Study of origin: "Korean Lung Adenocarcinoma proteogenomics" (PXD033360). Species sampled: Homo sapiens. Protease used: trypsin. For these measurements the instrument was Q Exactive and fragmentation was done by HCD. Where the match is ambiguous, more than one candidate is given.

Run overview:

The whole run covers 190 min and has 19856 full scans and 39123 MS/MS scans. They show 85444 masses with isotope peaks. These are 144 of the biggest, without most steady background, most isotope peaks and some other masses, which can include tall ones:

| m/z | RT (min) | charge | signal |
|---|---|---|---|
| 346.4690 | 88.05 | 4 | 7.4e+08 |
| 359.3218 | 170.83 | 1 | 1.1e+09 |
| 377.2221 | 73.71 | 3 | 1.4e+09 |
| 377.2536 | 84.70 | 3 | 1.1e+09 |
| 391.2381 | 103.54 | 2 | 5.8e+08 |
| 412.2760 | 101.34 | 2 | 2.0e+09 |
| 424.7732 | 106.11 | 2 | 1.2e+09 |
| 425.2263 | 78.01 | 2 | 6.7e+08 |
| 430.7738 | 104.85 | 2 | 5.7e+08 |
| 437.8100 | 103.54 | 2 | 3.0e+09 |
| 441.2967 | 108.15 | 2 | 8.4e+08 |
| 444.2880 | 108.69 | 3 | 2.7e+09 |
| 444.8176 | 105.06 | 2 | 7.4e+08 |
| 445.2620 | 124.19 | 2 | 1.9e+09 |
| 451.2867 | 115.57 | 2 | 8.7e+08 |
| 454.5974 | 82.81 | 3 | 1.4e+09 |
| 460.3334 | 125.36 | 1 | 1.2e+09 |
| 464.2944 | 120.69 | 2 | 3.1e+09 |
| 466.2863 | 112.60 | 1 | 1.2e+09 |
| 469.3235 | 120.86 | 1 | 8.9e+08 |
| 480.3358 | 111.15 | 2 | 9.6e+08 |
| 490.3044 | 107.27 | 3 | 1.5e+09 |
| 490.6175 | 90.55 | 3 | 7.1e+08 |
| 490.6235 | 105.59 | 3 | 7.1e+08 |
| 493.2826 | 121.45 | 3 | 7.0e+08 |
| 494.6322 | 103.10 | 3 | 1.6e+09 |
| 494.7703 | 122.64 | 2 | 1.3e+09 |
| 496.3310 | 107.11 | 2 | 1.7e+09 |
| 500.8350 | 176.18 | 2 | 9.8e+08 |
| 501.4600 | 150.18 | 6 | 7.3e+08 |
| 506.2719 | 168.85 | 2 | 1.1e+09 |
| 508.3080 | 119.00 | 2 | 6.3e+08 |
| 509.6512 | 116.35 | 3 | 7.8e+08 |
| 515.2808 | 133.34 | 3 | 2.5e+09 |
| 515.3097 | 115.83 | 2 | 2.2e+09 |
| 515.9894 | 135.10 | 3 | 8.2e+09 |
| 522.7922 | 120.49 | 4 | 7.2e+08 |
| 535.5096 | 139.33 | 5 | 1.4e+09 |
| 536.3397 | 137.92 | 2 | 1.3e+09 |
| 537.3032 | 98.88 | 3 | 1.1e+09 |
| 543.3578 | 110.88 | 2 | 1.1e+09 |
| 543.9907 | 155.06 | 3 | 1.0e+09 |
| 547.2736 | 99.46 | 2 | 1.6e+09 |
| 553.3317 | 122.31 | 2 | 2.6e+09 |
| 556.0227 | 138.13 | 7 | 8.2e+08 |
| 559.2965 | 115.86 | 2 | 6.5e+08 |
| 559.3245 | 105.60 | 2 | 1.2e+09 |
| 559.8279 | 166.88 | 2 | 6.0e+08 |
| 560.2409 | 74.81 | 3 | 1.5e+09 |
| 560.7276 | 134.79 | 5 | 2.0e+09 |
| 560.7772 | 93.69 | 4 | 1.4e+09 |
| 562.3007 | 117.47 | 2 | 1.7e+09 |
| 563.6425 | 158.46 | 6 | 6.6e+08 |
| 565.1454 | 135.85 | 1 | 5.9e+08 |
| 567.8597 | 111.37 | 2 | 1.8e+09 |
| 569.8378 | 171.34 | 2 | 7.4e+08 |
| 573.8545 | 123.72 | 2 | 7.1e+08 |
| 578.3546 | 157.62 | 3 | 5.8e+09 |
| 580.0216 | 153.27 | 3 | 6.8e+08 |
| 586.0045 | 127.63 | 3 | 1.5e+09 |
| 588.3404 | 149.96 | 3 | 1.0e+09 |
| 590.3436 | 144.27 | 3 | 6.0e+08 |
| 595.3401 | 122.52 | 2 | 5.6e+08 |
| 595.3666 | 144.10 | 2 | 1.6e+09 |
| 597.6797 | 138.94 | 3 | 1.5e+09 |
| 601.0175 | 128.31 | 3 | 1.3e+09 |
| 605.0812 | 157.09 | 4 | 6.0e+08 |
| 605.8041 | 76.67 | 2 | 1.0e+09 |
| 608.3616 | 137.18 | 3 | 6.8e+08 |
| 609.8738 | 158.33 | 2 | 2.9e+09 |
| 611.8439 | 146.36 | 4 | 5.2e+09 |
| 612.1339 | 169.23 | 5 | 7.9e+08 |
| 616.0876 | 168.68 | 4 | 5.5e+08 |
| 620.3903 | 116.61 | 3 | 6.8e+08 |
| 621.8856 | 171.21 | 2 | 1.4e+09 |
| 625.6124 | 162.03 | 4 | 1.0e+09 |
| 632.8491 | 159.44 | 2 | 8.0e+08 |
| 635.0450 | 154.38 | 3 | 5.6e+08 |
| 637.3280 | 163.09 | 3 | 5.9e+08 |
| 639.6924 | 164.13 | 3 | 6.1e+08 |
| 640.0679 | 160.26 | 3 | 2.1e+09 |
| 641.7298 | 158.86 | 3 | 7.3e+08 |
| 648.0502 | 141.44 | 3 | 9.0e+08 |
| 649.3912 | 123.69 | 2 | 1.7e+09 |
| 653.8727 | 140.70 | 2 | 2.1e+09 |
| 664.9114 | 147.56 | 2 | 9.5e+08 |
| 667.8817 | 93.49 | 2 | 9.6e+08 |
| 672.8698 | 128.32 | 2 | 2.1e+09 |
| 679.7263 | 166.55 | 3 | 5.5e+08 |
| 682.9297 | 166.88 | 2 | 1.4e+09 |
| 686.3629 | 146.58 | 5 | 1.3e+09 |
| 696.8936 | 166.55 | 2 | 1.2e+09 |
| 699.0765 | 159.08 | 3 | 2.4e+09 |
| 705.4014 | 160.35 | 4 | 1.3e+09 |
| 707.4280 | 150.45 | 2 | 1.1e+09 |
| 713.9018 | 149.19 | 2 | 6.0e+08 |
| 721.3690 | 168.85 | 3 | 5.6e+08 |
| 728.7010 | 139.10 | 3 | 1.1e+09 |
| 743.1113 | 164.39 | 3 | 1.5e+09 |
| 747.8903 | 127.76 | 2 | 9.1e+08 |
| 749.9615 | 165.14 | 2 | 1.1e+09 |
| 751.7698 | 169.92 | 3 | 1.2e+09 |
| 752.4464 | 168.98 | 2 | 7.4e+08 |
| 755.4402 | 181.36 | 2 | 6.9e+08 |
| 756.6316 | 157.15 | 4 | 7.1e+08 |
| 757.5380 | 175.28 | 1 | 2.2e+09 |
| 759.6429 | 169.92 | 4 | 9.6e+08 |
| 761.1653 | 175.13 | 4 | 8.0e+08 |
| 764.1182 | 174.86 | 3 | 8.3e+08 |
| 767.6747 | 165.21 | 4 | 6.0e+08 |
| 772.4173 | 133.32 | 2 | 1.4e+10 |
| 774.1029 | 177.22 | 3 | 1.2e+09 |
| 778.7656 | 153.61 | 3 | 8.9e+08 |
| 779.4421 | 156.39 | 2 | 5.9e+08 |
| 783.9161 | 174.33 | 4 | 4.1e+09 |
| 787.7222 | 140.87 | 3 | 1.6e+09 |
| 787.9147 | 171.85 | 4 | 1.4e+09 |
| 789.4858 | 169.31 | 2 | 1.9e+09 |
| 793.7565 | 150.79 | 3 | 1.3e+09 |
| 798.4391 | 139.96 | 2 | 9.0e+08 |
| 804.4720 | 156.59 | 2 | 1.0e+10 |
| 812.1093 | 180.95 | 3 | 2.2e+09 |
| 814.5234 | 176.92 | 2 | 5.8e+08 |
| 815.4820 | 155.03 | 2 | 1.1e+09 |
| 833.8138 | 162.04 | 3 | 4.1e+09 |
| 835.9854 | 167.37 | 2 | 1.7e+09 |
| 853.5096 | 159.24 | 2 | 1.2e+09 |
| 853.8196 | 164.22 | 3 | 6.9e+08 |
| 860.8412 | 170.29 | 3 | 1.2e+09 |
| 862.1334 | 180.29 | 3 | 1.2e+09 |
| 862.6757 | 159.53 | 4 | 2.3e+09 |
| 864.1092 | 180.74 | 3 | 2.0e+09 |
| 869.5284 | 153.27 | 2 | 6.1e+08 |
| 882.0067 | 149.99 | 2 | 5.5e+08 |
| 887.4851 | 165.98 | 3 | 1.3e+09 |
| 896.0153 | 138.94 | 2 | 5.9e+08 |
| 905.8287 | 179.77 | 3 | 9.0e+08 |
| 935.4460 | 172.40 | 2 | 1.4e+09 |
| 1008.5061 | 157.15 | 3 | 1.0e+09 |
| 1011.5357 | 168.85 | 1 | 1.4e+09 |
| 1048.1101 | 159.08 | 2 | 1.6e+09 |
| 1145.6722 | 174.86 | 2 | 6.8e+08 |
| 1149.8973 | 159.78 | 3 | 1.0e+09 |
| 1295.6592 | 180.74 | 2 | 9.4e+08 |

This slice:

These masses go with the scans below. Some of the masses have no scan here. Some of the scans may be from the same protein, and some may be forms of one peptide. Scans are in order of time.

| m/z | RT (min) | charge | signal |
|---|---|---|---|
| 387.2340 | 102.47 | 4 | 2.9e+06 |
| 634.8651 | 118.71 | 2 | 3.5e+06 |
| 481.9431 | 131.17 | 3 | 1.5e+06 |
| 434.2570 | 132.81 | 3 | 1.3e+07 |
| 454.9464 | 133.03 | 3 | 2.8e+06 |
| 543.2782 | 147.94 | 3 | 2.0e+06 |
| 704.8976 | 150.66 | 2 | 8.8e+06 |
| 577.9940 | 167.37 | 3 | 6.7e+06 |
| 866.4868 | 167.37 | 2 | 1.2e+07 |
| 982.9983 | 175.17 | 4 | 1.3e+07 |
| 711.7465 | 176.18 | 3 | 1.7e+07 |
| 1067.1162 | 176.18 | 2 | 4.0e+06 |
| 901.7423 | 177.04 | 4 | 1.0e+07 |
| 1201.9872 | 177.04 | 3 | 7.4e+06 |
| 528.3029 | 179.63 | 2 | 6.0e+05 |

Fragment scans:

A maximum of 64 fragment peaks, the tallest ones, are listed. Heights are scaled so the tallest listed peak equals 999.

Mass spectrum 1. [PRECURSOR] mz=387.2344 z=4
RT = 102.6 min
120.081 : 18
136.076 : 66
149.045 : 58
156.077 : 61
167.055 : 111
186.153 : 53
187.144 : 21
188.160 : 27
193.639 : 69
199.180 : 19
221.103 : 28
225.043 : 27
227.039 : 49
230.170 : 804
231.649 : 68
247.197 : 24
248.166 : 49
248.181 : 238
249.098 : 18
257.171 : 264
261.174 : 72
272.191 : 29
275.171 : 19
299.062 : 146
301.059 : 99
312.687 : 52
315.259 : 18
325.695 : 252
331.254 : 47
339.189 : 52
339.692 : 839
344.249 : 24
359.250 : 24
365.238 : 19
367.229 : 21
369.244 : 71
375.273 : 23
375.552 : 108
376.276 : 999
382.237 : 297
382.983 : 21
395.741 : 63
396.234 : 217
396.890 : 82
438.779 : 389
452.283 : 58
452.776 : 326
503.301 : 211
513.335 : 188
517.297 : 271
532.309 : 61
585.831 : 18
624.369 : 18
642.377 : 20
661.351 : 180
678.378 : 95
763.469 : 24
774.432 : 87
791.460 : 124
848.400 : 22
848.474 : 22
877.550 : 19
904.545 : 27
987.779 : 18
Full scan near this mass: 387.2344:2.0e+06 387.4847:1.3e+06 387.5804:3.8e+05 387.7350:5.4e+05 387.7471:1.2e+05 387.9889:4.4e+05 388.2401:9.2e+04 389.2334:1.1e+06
Sequence: (tmt)-RYELLEHK(tmt) [near certain, 99%]
Protein: Tyrosine-protein kinase BAZ1B (BAZ1B, Q9UIG0)
Peak annotations: immonium Y = 136.076, b1++ = 193.639, intact tag = 230.170, y2++ = 257.171, b2++ = 275.171, y3-H2O++ = 312.687, b3++ = 339.692, y1-NH3 = 359.250, y1 = 376.276, b4++ = 396.234, b5++ = 452.776, y2 = 513.335, b6++ = 517.297, b2-NH3 = 532.309, b7++ = 585.831, y3-H2O = 624.369, y3 = 642.377, b3-NH3 = 661.351, b3 = 678.378, a4 = 763.469, b4-NH3 = 774.432, b4 = 791.460, b5 = 904.545

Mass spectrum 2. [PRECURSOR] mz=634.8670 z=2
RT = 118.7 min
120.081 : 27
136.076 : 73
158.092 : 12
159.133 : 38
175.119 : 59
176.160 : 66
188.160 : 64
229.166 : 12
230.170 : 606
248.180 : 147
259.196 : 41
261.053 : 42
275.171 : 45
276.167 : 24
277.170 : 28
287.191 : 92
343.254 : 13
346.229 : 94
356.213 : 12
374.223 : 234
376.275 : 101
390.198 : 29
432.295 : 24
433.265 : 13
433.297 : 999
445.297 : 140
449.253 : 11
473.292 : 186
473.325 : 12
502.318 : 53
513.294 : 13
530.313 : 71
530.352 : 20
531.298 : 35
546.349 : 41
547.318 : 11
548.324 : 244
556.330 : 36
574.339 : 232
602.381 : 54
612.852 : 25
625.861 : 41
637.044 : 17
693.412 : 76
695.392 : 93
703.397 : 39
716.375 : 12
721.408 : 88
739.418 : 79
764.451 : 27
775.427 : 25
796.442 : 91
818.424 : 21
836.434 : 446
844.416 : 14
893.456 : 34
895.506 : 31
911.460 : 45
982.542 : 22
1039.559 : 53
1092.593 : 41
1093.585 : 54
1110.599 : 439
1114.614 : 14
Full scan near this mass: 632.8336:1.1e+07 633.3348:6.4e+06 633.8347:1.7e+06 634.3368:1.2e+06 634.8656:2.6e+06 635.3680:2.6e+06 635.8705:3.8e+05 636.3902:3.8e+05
Sequence: (tmt)-GSVTFN(deam)GK(tmt) [near certain, 99%]
Protein: IgGFc-binding protein (FCGBP, Q9Y6R7)
Peak annotations: immonium F = 120.081, intact tag = 230.170, a1 = 259.196, b1 = 287.191, a2 = 346.229, b2-H2O = 356.213, b2 = 374.223, y1 = 376.275, y2 = 433.297, a3 = 445.297, b3 = 473.292, y3-H2O = 530.313, y3-NH3 = 531.298, y3 = 548.324, b4-H2O = 556.330, b4 = 574.339, p-H2O++ = 625.861, a5 = 693.412, y4 = 695.392, b5-H2O = 703.397, b5 = 721.408, y5 = 796.442, b6-H2O = 818.424, b6 = 836.434, b7 = 893.456, y6 = 895.506, y7 = 982.542

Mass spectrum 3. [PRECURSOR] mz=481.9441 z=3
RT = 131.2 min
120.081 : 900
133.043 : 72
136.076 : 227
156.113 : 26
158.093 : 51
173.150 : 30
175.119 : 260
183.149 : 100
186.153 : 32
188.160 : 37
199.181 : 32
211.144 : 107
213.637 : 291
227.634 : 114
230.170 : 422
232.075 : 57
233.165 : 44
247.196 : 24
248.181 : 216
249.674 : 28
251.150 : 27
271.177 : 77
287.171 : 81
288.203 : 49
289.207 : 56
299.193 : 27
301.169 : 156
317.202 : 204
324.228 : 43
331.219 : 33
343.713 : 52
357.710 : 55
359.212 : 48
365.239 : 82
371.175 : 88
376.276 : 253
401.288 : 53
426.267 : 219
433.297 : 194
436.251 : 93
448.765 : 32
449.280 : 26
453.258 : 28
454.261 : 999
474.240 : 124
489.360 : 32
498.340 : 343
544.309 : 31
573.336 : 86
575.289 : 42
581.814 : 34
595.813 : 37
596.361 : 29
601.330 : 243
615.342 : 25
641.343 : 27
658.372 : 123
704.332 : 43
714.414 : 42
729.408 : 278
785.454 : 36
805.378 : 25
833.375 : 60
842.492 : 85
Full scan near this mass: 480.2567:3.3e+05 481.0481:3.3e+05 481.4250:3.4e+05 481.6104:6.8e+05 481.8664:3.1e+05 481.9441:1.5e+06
Sequence: (tmt)-SHFLAC(cam)PLLR isolated at M+1 [near certain, 99%]
Protein: Integrator complex subunit 1 (INTS1, Q8N201)
Peak annotations: immonium F = 120.081, immonium C(cam) = 133.043, y1-NH3 = 158.093, y1 = 175.119, internal PL-CO = 183.149, internal PL = 211.144, b2++ = 227.634, intact tag = 230.170, internal AC(cam) = 232.075, y4++ = 249.674, y2-NH3 = 271.177, y2 = 288.203, a1 = 289.207, b3++ = 301.169, b1 = 317.202, internal PLL = 324.228, b4++ = 357.710, internal C(cam)PL = 371.175, y3 = 401.288, a2 = 426.267, b2-H2O = 436.251, b2 = 454.261, y4 = 498.340, a3 = 573.336, b3 = 601.330, y5-NH3 = 641.343, y5 = 658.372, b4 = 714.414, y6 = 729.408, b5 = 785.454, y7 = 842.492

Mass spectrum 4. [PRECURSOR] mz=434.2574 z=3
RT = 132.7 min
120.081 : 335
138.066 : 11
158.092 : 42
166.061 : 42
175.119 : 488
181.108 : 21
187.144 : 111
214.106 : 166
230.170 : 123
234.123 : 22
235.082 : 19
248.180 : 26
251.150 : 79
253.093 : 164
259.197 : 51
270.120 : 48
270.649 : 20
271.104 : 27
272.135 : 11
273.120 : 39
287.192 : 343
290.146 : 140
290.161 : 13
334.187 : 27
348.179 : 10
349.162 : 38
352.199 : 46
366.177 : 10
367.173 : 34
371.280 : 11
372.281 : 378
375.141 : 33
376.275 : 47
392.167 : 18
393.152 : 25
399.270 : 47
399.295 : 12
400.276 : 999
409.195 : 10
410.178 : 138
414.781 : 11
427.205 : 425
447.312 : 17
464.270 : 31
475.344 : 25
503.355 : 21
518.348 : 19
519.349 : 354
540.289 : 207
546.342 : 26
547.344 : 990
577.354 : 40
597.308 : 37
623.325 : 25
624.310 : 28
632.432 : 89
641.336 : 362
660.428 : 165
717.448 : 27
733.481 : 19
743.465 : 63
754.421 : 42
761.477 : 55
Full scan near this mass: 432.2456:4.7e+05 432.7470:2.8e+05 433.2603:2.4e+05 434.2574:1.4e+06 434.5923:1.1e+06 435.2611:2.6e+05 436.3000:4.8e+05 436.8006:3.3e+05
Sequence: (tmt)-GLFITIHDR [near certain, 99%]
Protein: NADP-dependent malic enzyme (ME1, P48163)
Peak annotations: immonium F = 120.081, y1-NH3 = 158.092, y1 = 175.119, y3++ = 214.106, intact tag = 230.170, internal IH = 251.150, internal HD = 253.093, a1 = 259.197, y4++ = 270.649, y2-H2O = 272.135, y2-NH3 = 273.120, b1 = 287.192, y2 = 290.146, internal TIH-H2O = 334.187, internal TIH = 352.199, internal IHD = 366.177, a2 = 372.281, b2 = 400.276, y3-H2O = 409.195, y3-NH3 = 410.178, y3 = 427.205, a3 = 519.349, y4 = 540.289, b3 = 547.344, y5-H2O = 623.325, y5-NH3 = 624.310, a4 = 632.432, y5 = 641.336, b4 = 660.428, a5 = 733.481, b5-H2O = 743.465, y6 = 754.421, b5 = 761.477

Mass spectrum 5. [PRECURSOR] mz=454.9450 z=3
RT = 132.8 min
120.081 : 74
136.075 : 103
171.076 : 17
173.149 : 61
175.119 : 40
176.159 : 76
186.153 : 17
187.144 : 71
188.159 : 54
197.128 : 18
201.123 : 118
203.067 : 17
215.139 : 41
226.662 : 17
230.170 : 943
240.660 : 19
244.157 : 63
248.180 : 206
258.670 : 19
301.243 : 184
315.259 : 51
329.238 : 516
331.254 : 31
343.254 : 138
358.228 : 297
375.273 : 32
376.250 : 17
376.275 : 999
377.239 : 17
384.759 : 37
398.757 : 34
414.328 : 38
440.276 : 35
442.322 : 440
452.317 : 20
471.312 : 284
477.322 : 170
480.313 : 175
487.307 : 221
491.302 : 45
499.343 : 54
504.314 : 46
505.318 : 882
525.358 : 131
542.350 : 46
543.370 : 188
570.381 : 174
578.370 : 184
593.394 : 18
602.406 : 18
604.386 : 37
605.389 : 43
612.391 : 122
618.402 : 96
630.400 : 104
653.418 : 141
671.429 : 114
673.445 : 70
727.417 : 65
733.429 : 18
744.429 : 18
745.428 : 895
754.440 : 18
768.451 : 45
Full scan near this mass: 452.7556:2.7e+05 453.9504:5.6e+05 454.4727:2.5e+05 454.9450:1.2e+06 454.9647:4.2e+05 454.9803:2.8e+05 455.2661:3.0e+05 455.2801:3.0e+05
Sequence: (tmt)-VLTSDIEK(tmt) [near certain, 99%]
Protein: NADP-dependent malic enzyme (ME1, P48163)
Peak annotations: internal LT-CO = 187.144, internal LT-H2O = 197.128, internal SD = 203.067, internal LT = 215.139, intact tag = 230.170, y2-H2O++ = 244.157, a1 = 301.243, b1 = 329.238, y1 = 376.275, a2 = 414.328, b2 = 442.322, y2-H2O = 487.307, y2 = 505.318, b3-H2O = 525.358, b3 = 543.370, a4 = 602.406, b4-H2O = 612.391, y3 = 618.402, b4 = 630.400, b5-H2O = 727.417, y4 = 733.429, b5 = 745.428

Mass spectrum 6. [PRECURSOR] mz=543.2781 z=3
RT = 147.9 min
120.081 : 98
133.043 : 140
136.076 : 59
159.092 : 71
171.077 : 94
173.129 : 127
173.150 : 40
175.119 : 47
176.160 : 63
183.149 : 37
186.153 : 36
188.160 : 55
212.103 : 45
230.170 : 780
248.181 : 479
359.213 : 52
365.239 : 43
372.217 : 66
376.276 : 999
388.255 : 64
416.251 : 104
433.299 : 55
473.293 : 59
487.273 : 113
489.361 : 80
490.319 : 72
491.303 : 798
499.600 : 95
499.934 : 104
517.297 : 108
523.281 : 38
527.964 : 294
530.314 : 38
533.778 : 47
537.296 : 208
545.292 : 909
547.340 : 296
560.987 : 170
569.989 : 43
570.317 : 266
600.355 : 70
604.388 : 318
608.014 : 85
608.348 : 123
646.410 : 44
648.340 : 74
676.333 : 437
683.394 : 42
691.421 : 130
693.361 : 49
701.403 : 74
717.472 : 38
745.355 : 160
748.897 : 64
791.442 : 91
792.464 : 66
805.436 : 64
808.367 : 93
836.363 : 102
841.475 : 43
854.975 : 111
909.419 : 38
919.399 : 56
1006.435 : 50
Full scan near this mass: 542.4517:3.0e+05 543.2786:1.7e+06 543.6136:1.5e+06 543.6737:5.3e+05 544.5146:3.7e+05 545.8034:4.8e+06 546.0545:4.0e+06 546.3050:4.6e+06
Sequence: (tmt)-WEMC(cam)TSIDK(tmt) [near certain, 99%]
Protein: Tissue alpha-L-fucosidase (FUCA1, P04066)
Peak annotations: immonium C(cam) = 133.043, immonium W = 159.092, intact tag = 230.170, y1 = 376.276, a1 = 388.255, b1 = 416.251, y2-H2O = 473.293, y2 = 491.303, a2 = 517.297, b2 = 545.292, y3 = 604.388, a3 = 648.340, b3 = 676.333, y4 = 691.421, y5 = 792.464, a4 = 808.367, b4 = 836.363, b5-H2O = 919.399, b6-H2O = 1006.435

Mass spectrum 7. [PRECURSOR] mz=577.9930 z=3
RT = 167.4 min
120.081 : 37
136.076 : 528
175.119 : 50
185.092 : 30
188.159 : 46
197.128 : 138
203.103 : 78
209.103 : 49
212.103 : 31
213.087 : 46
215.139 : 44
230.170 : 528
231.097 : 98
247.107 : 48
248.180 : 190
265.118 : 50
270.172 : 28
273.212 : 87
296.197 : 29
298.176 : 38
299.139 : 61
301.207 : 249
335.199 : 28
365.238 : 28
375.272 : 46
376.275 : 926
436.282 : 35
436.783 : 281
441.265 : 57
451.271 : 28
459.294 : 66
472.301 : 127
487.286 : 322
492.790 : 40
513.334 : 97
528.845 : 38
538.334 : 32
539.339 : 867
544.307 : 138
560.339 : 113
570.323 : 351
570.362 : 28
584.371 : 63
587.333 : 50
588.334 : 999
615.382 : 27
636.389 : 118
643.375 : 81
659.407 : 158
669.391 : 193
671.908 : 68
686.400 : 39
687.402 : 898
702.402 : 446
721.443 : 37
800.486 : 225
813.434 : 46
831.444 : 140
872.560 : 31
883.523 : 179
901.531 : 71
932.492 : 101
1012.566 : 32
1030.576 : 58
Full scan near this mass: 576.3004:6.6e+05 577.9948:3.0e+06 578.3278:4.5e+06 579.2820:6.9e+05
Sequence: (tmt)-AWTVLTEYYK(tmt) [near certain, 99%]
Protein: Bifunctional 3'-phosphoadenosine 5'-phosphosulfate synthase 1 (PAPSS1, O43252)
Peak annotations: immonium Y = 136.076, internal LT-H2O = 197.128, internal TE-CO = 203.103, internal TE-H2O = 213.087, internal LT = 215.139, intact tag = 230.170, internal TE = 231.097, y2++ = 270.172, a1 = 273.212, b1 = 301.207, y1 = 376.275, a2 = 459.294, b2 = 487.286, y2 = 539.339, a3 = 560.339, b3-H2O = 570.323, b3 = 588.334, a4 = 659.407, b4-H2O = 669.391, b4 = 687.402, y3 = 702.402, b5 = 800.486, y4-H2O = 813.434, y4 = 831.444, b6-H2O = 883.523, b6 = 901.531, y5 = 932.492, b7-H2O = 1012.566, b7 = 1030.576

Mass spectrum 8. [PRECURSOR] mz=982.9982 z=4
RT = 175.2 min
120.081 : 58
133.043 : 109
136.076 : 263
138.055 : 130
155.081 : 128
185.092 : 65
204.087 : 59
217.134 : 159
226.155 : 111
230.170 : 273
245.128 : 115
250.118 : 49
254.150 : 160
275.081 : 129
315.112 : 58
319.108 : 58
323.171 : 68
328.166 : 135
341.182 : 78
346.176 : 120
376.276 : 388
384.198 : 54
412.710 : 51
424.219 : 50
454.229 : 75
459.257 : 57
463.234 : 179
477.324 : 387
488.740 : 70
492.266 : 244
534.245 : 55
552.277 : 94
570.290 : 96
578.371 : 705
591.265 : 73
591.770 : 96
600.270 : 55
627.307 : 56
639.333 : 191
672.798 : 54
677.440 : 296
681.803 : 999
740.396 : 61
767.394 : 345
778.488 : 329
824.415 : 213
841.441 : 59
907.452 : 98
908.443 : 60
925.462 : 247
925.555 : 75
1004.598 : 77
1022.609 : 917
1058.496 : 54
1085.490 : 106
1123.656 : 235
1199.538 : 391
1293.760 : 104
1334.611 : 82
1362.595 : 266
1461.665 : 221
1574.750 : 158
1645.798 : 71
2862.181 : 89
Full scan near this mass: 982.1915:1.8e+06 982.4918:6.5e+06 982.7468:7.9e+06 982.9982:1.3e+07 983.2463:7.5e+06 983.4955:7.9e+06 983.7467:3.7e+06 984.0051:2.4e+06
Sequence: (tmt)-FDFQGTC(cam)NYVLATTGC(cam)PGVSTQGLTPFTVTTK(tmt) isolated at M+2 [very likely, 95%]
Protein: IgGFc-binding protein (FCGBP, Q9Y6R7)
Peak annotations: immonium F = 120.081, immonium C(cam) = 133.043, immonium Y = 136.076, internal PG = 155.081, internal PF-CO = 217.134, intact tag = 230.170, internal PF = 245.128, internal PGV = 254.150, internal C(cam)N = 275.081, internal GC(cam)P = 315.112, internal GTC(cam) = 319.108, internal TPF-H2O = 328.166, internal PGVS = 341.182, internal TPF = 346.176, y1 = 376.276, y2 = 477.324, b2 = 492.266, internal PGVSTQ = 570.290, y3 = 578.371, b3 = 639.333, y4 = 677.440, b4 = 767.394, y5 = 778.488, b5 = 824.415, b6-H2O = 907.452, b6-NH3 = 908.443, b6 = 925.462, y6 = 925.555, y7-H2O = 1004.598, y7 = 1022.609, b7 = 1085.490, y8 = 1123.656, b8 = 1199.538, y10 = 1293.760, a9 = 1334.611, b9 = 1362.595, b10 = 1461.665, b11 = 1574.750, b12 = 1645.798

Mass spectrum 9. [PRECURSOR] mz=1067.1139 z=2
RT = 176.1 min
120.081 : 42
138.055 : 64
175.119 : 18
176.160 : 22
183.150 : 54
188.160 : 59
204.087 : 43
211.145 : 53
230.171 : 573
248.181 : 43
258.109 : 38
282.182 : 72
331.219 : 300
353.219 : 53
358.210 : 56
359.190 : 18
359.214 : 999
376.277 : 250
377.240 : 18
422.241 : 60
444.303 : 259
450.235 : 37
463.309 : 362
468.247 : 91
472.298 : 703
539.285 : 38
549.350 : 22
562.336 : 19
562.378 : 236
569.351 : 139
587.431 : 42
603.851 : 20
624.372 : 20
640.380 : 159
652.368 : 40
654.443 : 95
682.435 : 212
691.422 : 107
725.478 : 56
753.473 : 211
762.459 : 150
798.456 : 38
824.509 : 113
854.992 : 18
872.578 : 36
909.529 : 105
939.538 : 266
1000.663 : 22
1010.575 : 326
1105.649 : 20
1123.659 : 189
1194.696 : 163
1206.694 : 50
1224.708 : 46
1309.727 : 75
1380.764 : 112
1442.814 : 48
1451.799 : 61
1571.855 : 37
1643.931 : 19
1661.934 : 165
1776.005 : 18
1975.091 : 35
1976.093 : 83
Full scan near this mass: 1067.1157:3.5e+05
Sequence: (tmt)-ELPLAADALTFAEVSK(tmt) [near certain, 99%]
Protein: Plakophilin-3 (PKP3, Q9Y446)
Peak annotations: immonium F = 120.081, internal LP-CO = 183.150, internal LP = 211.145, intact tag = 230.171, internal AAD = 258.109, internal PLA = 282.182, a1 = 331.219, internal PLAA = 353.219, b1 = 359.214, y1 = 376.277, a2 = 444.303, y2 = 463.309, internal PLAAD = 468.247, b2 = 472.298, internal PLAADA = 539.285, y8++ = 562.336, y3 = 562.378, b3 = 569.351, a4 = 654.443, b4 = 682.435, y4 = 691.422, a5 = 725.478, b5 = 753.473, y5 = 762.459, b6 = 824.509, y6 = 909.529, b7 = 939.538, b8 = 1010.575, b9-H2O = 1105.649, b9 = 1123.659, y9 = 1194.696, b10-H2O = 1206.694, b10 = 1224.708, y10 = 1309.727, y11 = 1380.764, b12 = 1442.814, y12 = 1451.799, b13 = 1571.855, y14-H2O = 1643.931, y14 = 1661.934

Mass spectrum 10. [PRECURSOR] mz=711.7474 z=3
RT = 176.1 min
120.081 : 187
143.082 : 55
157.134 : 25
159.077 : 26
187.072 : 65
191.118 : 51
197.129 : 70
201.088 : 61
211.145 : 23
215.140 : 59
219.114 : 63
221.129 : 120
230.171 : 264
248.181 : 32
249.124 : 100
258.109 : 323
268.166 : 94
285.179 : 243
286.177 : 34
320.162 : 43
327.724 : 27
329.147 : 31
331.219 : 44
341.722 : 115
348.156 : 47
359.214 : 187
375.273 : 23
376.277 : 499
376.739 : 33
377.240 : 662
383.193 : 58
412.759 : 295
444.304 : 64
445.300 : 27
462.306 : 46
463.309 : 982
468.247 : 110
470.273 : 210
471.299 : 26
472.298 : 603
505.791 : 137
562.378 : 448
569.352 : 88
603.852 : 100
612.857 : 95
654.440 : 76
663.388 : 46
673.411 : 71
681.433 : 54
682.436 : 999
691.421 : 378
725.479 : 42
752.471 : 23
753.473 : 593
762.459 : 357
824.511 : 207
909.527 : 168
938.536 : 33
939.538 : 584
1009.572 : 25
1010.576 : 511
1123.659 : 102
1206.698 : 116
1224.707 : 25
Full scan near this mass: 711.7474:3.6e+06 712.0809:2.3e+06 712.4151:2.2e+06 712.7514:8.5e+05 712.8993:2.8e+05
The same neutral mass as scan 9, at another charge and at about the same time. The peaks in common include that scan's b9, b10, y1, y2, y3, y4, y5 and y6.
Sequence: (tmt)-ELPLAADALTFAEVSK(tmt) [near certain, 99%]
Protein: Plakophilin-3 (PKP3, Q9Y446)
Peak annotations: immonium F = 120.081, internal AA = 143.082, internal AD-CO = 159.077, internal AD = 187.072, internal FA-CO = 191.118, internal LT-H2O = 197.129, internal AE = 201.088, internal LP = 211.145, internal LT = 215.140, internal FA = 219.114, internal TF-CO = 221.129, intact tag = 230.171, internal TF = 249.124, internal AAD = 258.109, internal ALT-H2O = 268.166, internal ALT = 286.177, internal TFA = 320.162, internal AADA = 329.147, a1 = 331.219, internal FAE = 348.156, b1 = 359.214, y1 = 376.277, a2 = 444.304, y2-H2O = 445.300, y2 = 463.309, internal PLAAD = 468.247, b2 = 472.298, y7++ = 505.791, y3 = 562.378, b3 = 569.352, a4 = 654.440, y4-H2O = 673.411, b4 = 682.436, y4 = 691.421, a5 = 725.479, b5 = 753.473, y5 = 762.459, b6 = 824.511, y6 = 909.527, b7 = 939.538, b8 = 1010.576, b9 = 1123.659, b10-H2O = 1206.698, b10 = 1224.707

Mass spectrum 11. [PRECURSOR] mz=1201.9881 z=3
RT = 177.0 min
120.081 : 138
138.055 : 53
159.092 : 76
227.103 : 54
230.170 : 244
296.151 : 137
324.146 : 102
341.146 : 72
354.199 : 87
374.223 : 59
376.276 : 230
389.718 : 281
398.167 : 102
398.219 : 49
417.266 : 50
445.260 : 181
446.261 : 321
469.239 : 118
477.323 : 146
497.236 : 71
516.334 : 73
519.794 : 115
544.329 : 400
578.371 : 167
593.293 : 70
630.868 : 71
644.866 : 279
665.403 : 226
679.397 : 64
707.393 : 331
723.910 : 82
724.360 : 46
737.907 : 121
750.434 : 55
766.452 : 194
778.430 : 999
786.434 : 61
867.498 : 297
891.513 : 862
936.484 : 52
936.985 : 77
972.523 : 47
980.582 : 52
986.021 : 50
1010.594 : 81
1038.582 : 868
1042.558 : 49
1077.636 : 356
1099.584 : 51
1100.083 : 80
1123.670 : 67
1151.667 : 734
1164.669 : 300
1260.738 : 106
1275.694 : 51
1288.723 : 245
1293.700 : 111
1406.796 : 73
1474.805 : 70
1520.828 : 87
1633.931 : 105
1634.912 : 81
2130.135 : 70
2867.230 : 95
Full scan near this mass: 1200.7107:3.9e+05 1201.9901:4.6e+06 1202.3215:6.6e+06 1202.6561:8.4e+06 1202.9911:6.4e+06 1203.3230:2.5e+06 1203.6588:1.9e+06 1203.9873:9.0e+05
Sequence: (tmt)-GSAVYAIFLHWPENGVLNLESPITTSTTK(tmt) [near certain, 99%]
Protein: Tissue alpha-L-fucosidase (FUCA1, P04066)
Peak annotations: immonium F = 120.081, immonium W = 159.092, internal PE = 227.103, intact tag = 230.170, internal HW-CO = 296.151, internal HW = 324.146, internal PEN = 341.146, b2 = 374.223, y1 = 376.276, internal PENG = 398.167, internal FLH = 398.219, a3 = 417.266, b3 = 445.260, y2 = 477.323, internal PENGV = 497.236, a4 = 516.334, b4 = 544.329, y3 = 578.371, b10++ = 644.866, y4 = 665.403, a5 = 679.397, b5 = 707.393, b11++ = 737.907, a6 = 750.434, y5 = 766.452, b6 = 778.430, b12++ = 786.434, y6 = 867.498, b7 = 891.513, b15++ = 936.484, b15++ M+1 = 936.985, y7 = 980.582, b16++ = 986.021, a8 = 1010.594, b8 = 1038.582, b17++ = 1042.558, y8 = 1077.636, b18++ = 1099.584, b18++ M+1 = 1100.083, a9 = 1123.670, b9 = 1151.667, y9 = 1164.669, a10 = 1260.738, y10-H2O = 1275.694, b10 = 1288.723, y10 = 1293.700, y11 = 1406.796, b11 = 1474.805, y12 = 1520.828, y13 = 1633.931, y18 = 2130.135

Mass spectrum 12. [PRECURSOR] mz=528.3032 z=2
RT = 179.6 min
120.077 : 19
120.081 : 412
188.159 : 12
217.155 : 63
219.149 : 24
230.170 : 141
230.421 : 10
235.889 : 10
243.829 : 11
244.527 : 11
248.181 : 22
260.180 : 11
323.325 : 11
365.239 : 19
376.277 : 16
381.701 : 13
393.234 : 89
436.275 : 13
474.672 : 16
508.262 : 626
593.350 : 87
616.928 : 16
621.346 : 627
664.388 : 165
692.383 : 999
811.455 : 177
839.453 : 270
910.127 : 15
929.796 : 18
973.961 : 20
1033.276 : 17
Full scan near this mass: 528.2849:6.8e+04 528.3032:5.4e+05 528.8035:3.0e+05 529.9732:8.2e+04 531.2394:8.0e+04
Sequence: (tmt)-YDLAFVV [very likely, 95%]
Protein: IgGFc-binding protein (FCGBP, Q9Y6R7)
Peak annotations: immonium F = 120.081, y2 = 217.155, intact tag = 230.170, a1 = 365.239, b1 = 393.234, b2 = 508.262, a3 = 593.350, b3 = 621.346, a4 = 664.388, b4 = 692.383, a5 = 811.455, b5 = 839.453

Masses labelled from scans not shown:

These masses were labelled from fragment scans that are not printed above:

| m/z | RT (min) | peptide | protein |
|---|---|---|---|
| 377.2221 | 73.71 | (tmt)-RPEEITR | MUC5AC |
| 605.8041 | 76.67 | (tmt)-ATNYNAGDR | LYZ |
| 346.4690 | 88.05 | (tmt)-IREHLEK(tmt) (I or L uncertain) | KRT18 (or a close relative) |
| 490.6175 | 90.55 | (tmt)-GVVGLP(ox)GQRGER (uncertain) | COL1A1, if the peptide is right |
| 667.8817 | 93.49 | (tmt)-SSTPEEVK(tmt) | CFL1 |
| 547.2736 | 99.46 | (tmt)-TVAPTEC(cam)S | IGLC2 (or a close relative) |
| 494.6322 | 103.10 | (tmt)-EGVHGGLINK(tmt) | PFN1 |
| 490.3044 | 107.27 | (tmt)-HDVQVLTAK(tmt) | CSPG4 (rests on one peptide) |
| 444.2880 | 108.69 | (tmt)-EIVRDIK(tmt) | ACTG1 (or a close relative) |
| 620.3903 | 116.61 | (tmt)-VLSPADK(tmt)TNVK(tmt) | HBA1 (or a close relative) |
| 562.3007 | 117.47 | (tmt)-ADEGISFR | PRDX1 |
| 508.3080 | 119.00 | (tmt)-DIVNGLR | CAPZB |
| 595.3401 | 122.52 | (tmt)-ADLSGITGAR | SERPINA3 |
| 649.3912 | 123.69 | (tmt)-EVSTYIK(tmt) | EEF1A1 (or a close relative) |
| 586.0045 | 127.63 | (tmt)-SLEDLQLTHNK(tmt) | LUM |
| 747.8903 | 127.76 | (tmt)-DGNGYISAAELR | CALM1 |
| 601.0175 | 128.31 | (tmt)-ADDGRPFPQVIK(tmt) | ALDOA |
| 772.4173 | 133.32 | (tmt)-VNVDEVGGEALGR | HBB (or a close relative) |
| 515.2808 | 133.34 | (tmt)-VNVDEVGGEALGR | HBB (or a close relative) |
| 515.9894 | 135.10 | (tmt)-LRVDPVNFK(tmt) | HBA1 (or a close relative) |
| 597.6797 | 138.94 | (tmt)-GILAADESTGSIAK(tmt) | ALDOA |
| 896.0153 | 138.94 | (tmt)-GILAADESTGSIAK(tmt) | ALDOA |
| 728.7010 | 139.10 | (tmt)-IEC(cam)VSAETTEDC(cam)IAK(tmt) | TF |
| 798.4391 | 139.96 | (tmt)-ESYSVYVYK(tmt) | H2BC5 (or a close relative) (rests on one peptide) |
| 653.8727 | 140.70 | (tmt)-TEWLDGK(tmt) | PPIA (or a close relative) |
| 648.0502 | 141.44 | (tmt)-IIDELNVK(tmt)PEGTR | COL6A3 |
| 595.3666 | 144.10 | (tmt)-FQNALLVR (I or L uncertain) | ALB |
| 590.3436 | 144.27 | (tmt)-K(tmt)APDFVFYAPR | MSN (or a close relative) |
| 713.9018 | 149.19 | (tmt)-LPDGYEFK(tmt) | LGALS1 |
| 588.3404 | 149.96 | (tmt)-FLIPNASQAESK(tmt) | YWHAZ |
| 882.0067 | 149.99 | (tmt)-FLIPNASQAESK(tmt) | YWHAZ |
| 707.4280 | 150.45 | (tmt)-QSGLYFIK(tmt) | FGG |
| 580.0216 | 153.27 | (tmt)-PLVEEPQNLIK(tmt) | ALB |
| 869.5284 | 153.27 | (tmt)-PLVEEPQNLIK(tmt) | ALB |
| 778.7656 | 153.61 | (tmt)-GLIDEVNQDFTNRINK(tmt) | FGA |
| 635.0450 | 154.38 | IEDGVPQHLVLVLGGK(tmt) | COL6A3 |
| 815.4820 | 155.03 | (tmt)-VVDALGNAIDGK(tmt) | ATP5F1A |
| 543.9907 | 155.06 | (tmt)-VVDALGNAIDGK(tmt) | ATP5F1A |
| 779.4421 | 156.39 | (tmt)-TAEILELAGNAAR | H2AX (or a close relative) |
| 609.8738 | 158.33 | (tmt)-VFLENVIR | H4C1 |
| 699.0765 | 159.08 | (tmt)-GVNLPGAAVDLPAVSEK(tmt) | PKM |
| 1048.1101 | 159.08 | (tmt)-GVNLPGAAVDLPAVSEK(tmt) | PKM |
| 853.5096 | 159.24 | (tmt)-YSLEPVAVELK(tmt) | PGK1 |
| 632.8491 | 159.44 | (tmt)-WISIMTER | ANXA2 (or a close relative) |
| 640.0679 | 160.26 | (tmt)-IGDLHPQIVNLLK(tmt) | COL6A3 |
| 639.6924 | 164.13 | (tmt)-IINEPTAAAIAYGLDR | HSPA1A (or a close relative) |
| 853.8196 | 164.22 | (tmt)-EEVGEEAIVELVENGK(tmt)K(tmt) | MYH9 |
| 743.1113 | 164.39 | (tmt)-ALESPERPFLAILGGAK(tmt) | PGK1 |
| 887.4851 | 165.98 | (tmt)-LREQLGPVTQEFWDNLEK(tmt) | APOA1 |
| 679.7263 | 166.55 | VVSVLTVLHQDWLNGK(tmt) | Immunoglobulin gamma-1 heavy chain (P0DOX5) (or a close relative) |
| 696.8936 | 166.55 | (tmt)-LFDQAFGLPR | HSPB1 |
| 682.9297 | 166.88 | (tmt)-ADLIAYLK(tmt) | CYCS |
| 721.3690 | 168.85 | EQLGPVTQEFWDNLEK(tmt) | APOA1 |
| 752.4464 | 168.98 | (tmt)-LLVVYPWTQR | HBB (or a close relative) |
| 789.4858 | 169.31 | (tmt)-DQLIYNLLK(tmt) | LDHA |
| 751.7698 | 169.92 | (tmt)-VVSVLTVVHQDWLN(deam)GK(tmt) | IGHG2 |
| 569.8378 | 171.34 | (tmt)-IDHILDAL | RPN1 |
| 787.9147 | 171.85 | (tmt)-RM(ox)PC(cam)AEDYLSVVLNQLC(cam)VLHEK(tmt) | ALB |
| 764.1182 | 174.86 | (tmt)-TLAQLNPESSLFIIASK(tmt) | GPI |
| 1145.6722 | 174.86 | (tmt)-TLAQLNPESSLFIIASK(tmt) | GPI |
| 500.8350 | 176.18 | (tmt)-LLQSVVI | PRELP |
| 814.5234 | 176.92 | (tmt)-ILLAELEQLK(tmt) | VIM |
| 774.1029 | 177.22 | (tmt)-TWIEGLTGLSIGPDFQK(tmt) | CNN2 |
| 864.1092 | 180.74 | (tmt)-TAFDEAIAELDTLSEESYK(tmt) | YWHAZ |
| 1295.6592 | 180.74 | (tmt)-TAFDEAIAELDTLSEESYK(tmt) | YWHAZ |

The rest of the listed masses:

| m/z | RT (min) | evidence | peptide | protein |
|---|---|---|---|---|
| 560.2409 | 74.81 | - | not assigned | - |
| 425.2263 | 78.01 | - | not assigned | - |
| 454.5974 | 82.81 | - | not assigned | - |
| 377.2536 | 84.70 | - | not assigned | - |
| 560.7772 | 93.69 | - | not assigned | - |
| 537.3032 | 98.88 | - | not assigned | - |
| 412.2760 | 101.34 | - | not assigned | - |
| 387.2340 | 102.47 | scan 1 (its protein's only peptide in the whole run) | (tmt)-RYELLEHK(tmt) | BAZ1B (rests on one peptide) |
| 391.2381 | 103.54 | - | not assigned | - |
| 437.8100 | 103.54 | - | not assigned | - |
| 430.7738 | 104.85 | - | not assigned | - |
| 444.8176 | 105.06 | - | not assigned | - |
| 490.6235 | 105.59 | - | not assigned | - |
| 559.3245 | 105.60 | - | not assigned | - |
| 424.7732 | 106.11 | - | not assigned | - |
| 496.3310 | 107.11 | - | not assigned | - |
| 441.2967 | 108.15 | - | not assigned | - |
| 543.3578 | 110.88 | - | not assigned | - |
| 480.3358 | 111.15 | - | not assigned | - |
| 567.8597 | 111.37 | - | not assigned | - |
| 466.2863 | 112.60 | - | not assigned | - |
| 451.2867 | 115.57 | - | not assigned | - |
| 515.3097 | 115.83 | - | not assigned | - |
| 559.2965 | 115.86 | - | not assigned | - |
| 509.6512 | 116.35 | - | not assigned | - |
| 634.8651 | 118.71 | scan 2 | (tmt)-GSVTFN(deam)GK(tmt) | FCGBP |
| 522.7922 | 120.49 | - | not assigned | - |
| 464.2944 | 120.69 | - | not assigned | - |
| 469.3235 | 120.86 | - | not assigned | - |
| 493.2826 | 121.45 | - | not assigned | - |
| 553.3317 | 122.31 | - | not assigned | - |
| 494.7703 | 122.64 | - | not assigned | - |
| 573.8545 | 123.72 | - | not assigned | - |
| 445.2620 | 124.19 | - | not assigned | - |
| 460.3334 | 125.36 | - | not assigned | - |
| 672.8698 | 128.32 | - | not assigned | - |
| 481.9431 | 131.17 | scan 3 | (tmt)-SHFLAC(cam)PLLR isolated at M+1 | INTS1 |
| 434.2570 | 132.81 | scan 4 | (tmt)-GLFITIHDR | ME1 |
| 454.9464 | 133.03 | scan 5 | (tmt)-VLTSDIEK(tmt) | ME1 |
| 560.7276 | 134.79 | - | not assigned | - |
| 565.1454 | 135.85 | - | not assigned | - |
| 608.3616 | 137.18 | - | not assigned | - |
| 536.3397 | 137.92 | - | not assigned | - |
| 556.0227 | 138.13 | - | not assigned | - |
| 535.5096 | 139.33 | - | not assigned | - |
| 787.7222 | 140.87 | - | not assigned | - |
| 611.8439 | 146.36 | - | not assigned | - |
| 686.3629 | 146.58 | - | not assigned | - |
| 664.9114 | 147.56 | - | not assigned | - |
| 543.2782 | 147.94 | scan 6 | (tmt)-WEMC(cam)TSIDK(tmt) | FUCA1 |
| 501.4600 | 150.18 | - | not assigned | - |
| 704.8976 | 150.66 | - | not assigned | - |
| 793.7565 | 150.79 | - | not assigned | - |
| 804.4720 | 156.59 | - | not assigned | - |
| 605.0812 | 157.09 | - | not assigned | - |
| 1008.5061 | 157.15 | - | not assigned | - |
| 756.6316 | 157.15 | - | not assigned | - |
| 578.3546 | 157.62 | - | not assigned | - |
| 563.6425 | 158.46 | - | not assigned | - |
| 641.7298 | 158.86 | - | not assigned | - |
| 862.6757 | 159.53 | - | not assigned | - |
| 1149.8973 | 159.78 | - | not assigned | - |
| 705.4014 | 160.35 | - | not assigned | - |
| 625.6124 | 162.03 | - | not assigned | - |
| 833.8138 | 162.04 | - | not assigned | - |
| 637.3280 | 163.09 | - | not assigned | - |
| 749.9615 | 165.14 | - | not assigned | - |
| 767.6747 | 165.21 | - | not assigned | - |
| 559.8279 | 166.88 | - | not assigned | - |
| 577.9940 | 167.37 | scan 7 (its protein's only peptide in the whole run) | (tmt)-AWTVLTEYYK(tmt) | PAPSS1 (rests on one peptide) |
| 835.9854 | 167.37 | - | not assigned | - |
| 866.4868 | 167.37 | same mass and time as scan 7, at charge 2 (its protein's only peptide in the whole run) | (tmt)-AWTVLTEYYK(tmt) | PAPSS1 (rests on one peptide) |
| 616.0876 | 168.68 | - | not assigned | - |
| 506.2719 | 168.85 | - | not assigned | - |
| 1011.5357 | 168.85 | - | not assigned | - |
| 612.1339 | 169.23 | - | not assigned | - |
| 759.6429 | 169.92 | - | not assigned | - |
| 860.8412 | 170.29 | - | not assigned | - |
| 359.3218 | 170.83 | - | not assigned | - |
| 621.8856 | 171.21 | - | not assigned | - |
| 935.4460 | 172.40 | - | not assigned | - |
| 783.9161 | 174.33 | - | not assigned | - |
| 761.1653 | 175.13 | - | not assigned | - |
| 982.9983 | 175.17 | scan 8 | (tmt)-FDFQGTC(cam)NYVLATTGC(cam)PGVSTQGLTPFTVTTK(tmt) isolated at M+2 | FCGBP |
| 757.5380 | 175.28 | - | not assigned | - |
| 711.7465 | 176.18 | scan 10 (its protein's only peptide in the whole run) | (tmt)-ELPLAADALTFAEVSK(tmt) | PKP3 (rests on one peptide) |
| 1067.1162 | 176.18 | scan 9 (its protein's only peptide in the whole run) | (tmt)-ELPLAADALTFAEVSK(tmt) | PKP3 (rests on one peptide) |
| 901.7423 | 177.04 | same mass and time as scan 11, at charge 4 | (tmt)-GSAVYAIFLHWPENGVLNLESPITTSTTK(tmt) | FUCA1 |
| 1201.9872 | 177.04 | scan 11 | (tmt)-GSAVYAIFLHWPENGVLNLESPITTSTTK(tmt) | FUCA1 |
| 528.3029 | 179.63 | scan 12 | (tmt)-YDLAFVV | FCGBP |
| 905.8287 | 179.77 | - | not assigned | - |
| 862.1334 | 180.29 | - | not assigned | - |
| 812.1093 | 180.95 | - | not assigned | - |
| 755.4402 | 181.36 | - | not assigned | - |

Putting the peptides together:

- Scans 2, 8 and 12: 3 peptides of IgGFc-binding protein (FCGBP, Q9Y6R7). These scans cover residues 176-183, 263-269 and 1689-1720 of its 5405 residues.
- Scans 4 and 5: 2 peptides of NADP-dependent malic enzyme (ME1, P48163). These scans cover residues 89-96 and 122-130 of its 572 residues.
- Scans 6 and 11: 2 peptides of Tissue alpha-L-fucosidase (FUCA1, P04066). These scans cover residues 293-301 and 392-420 of its 466 residues.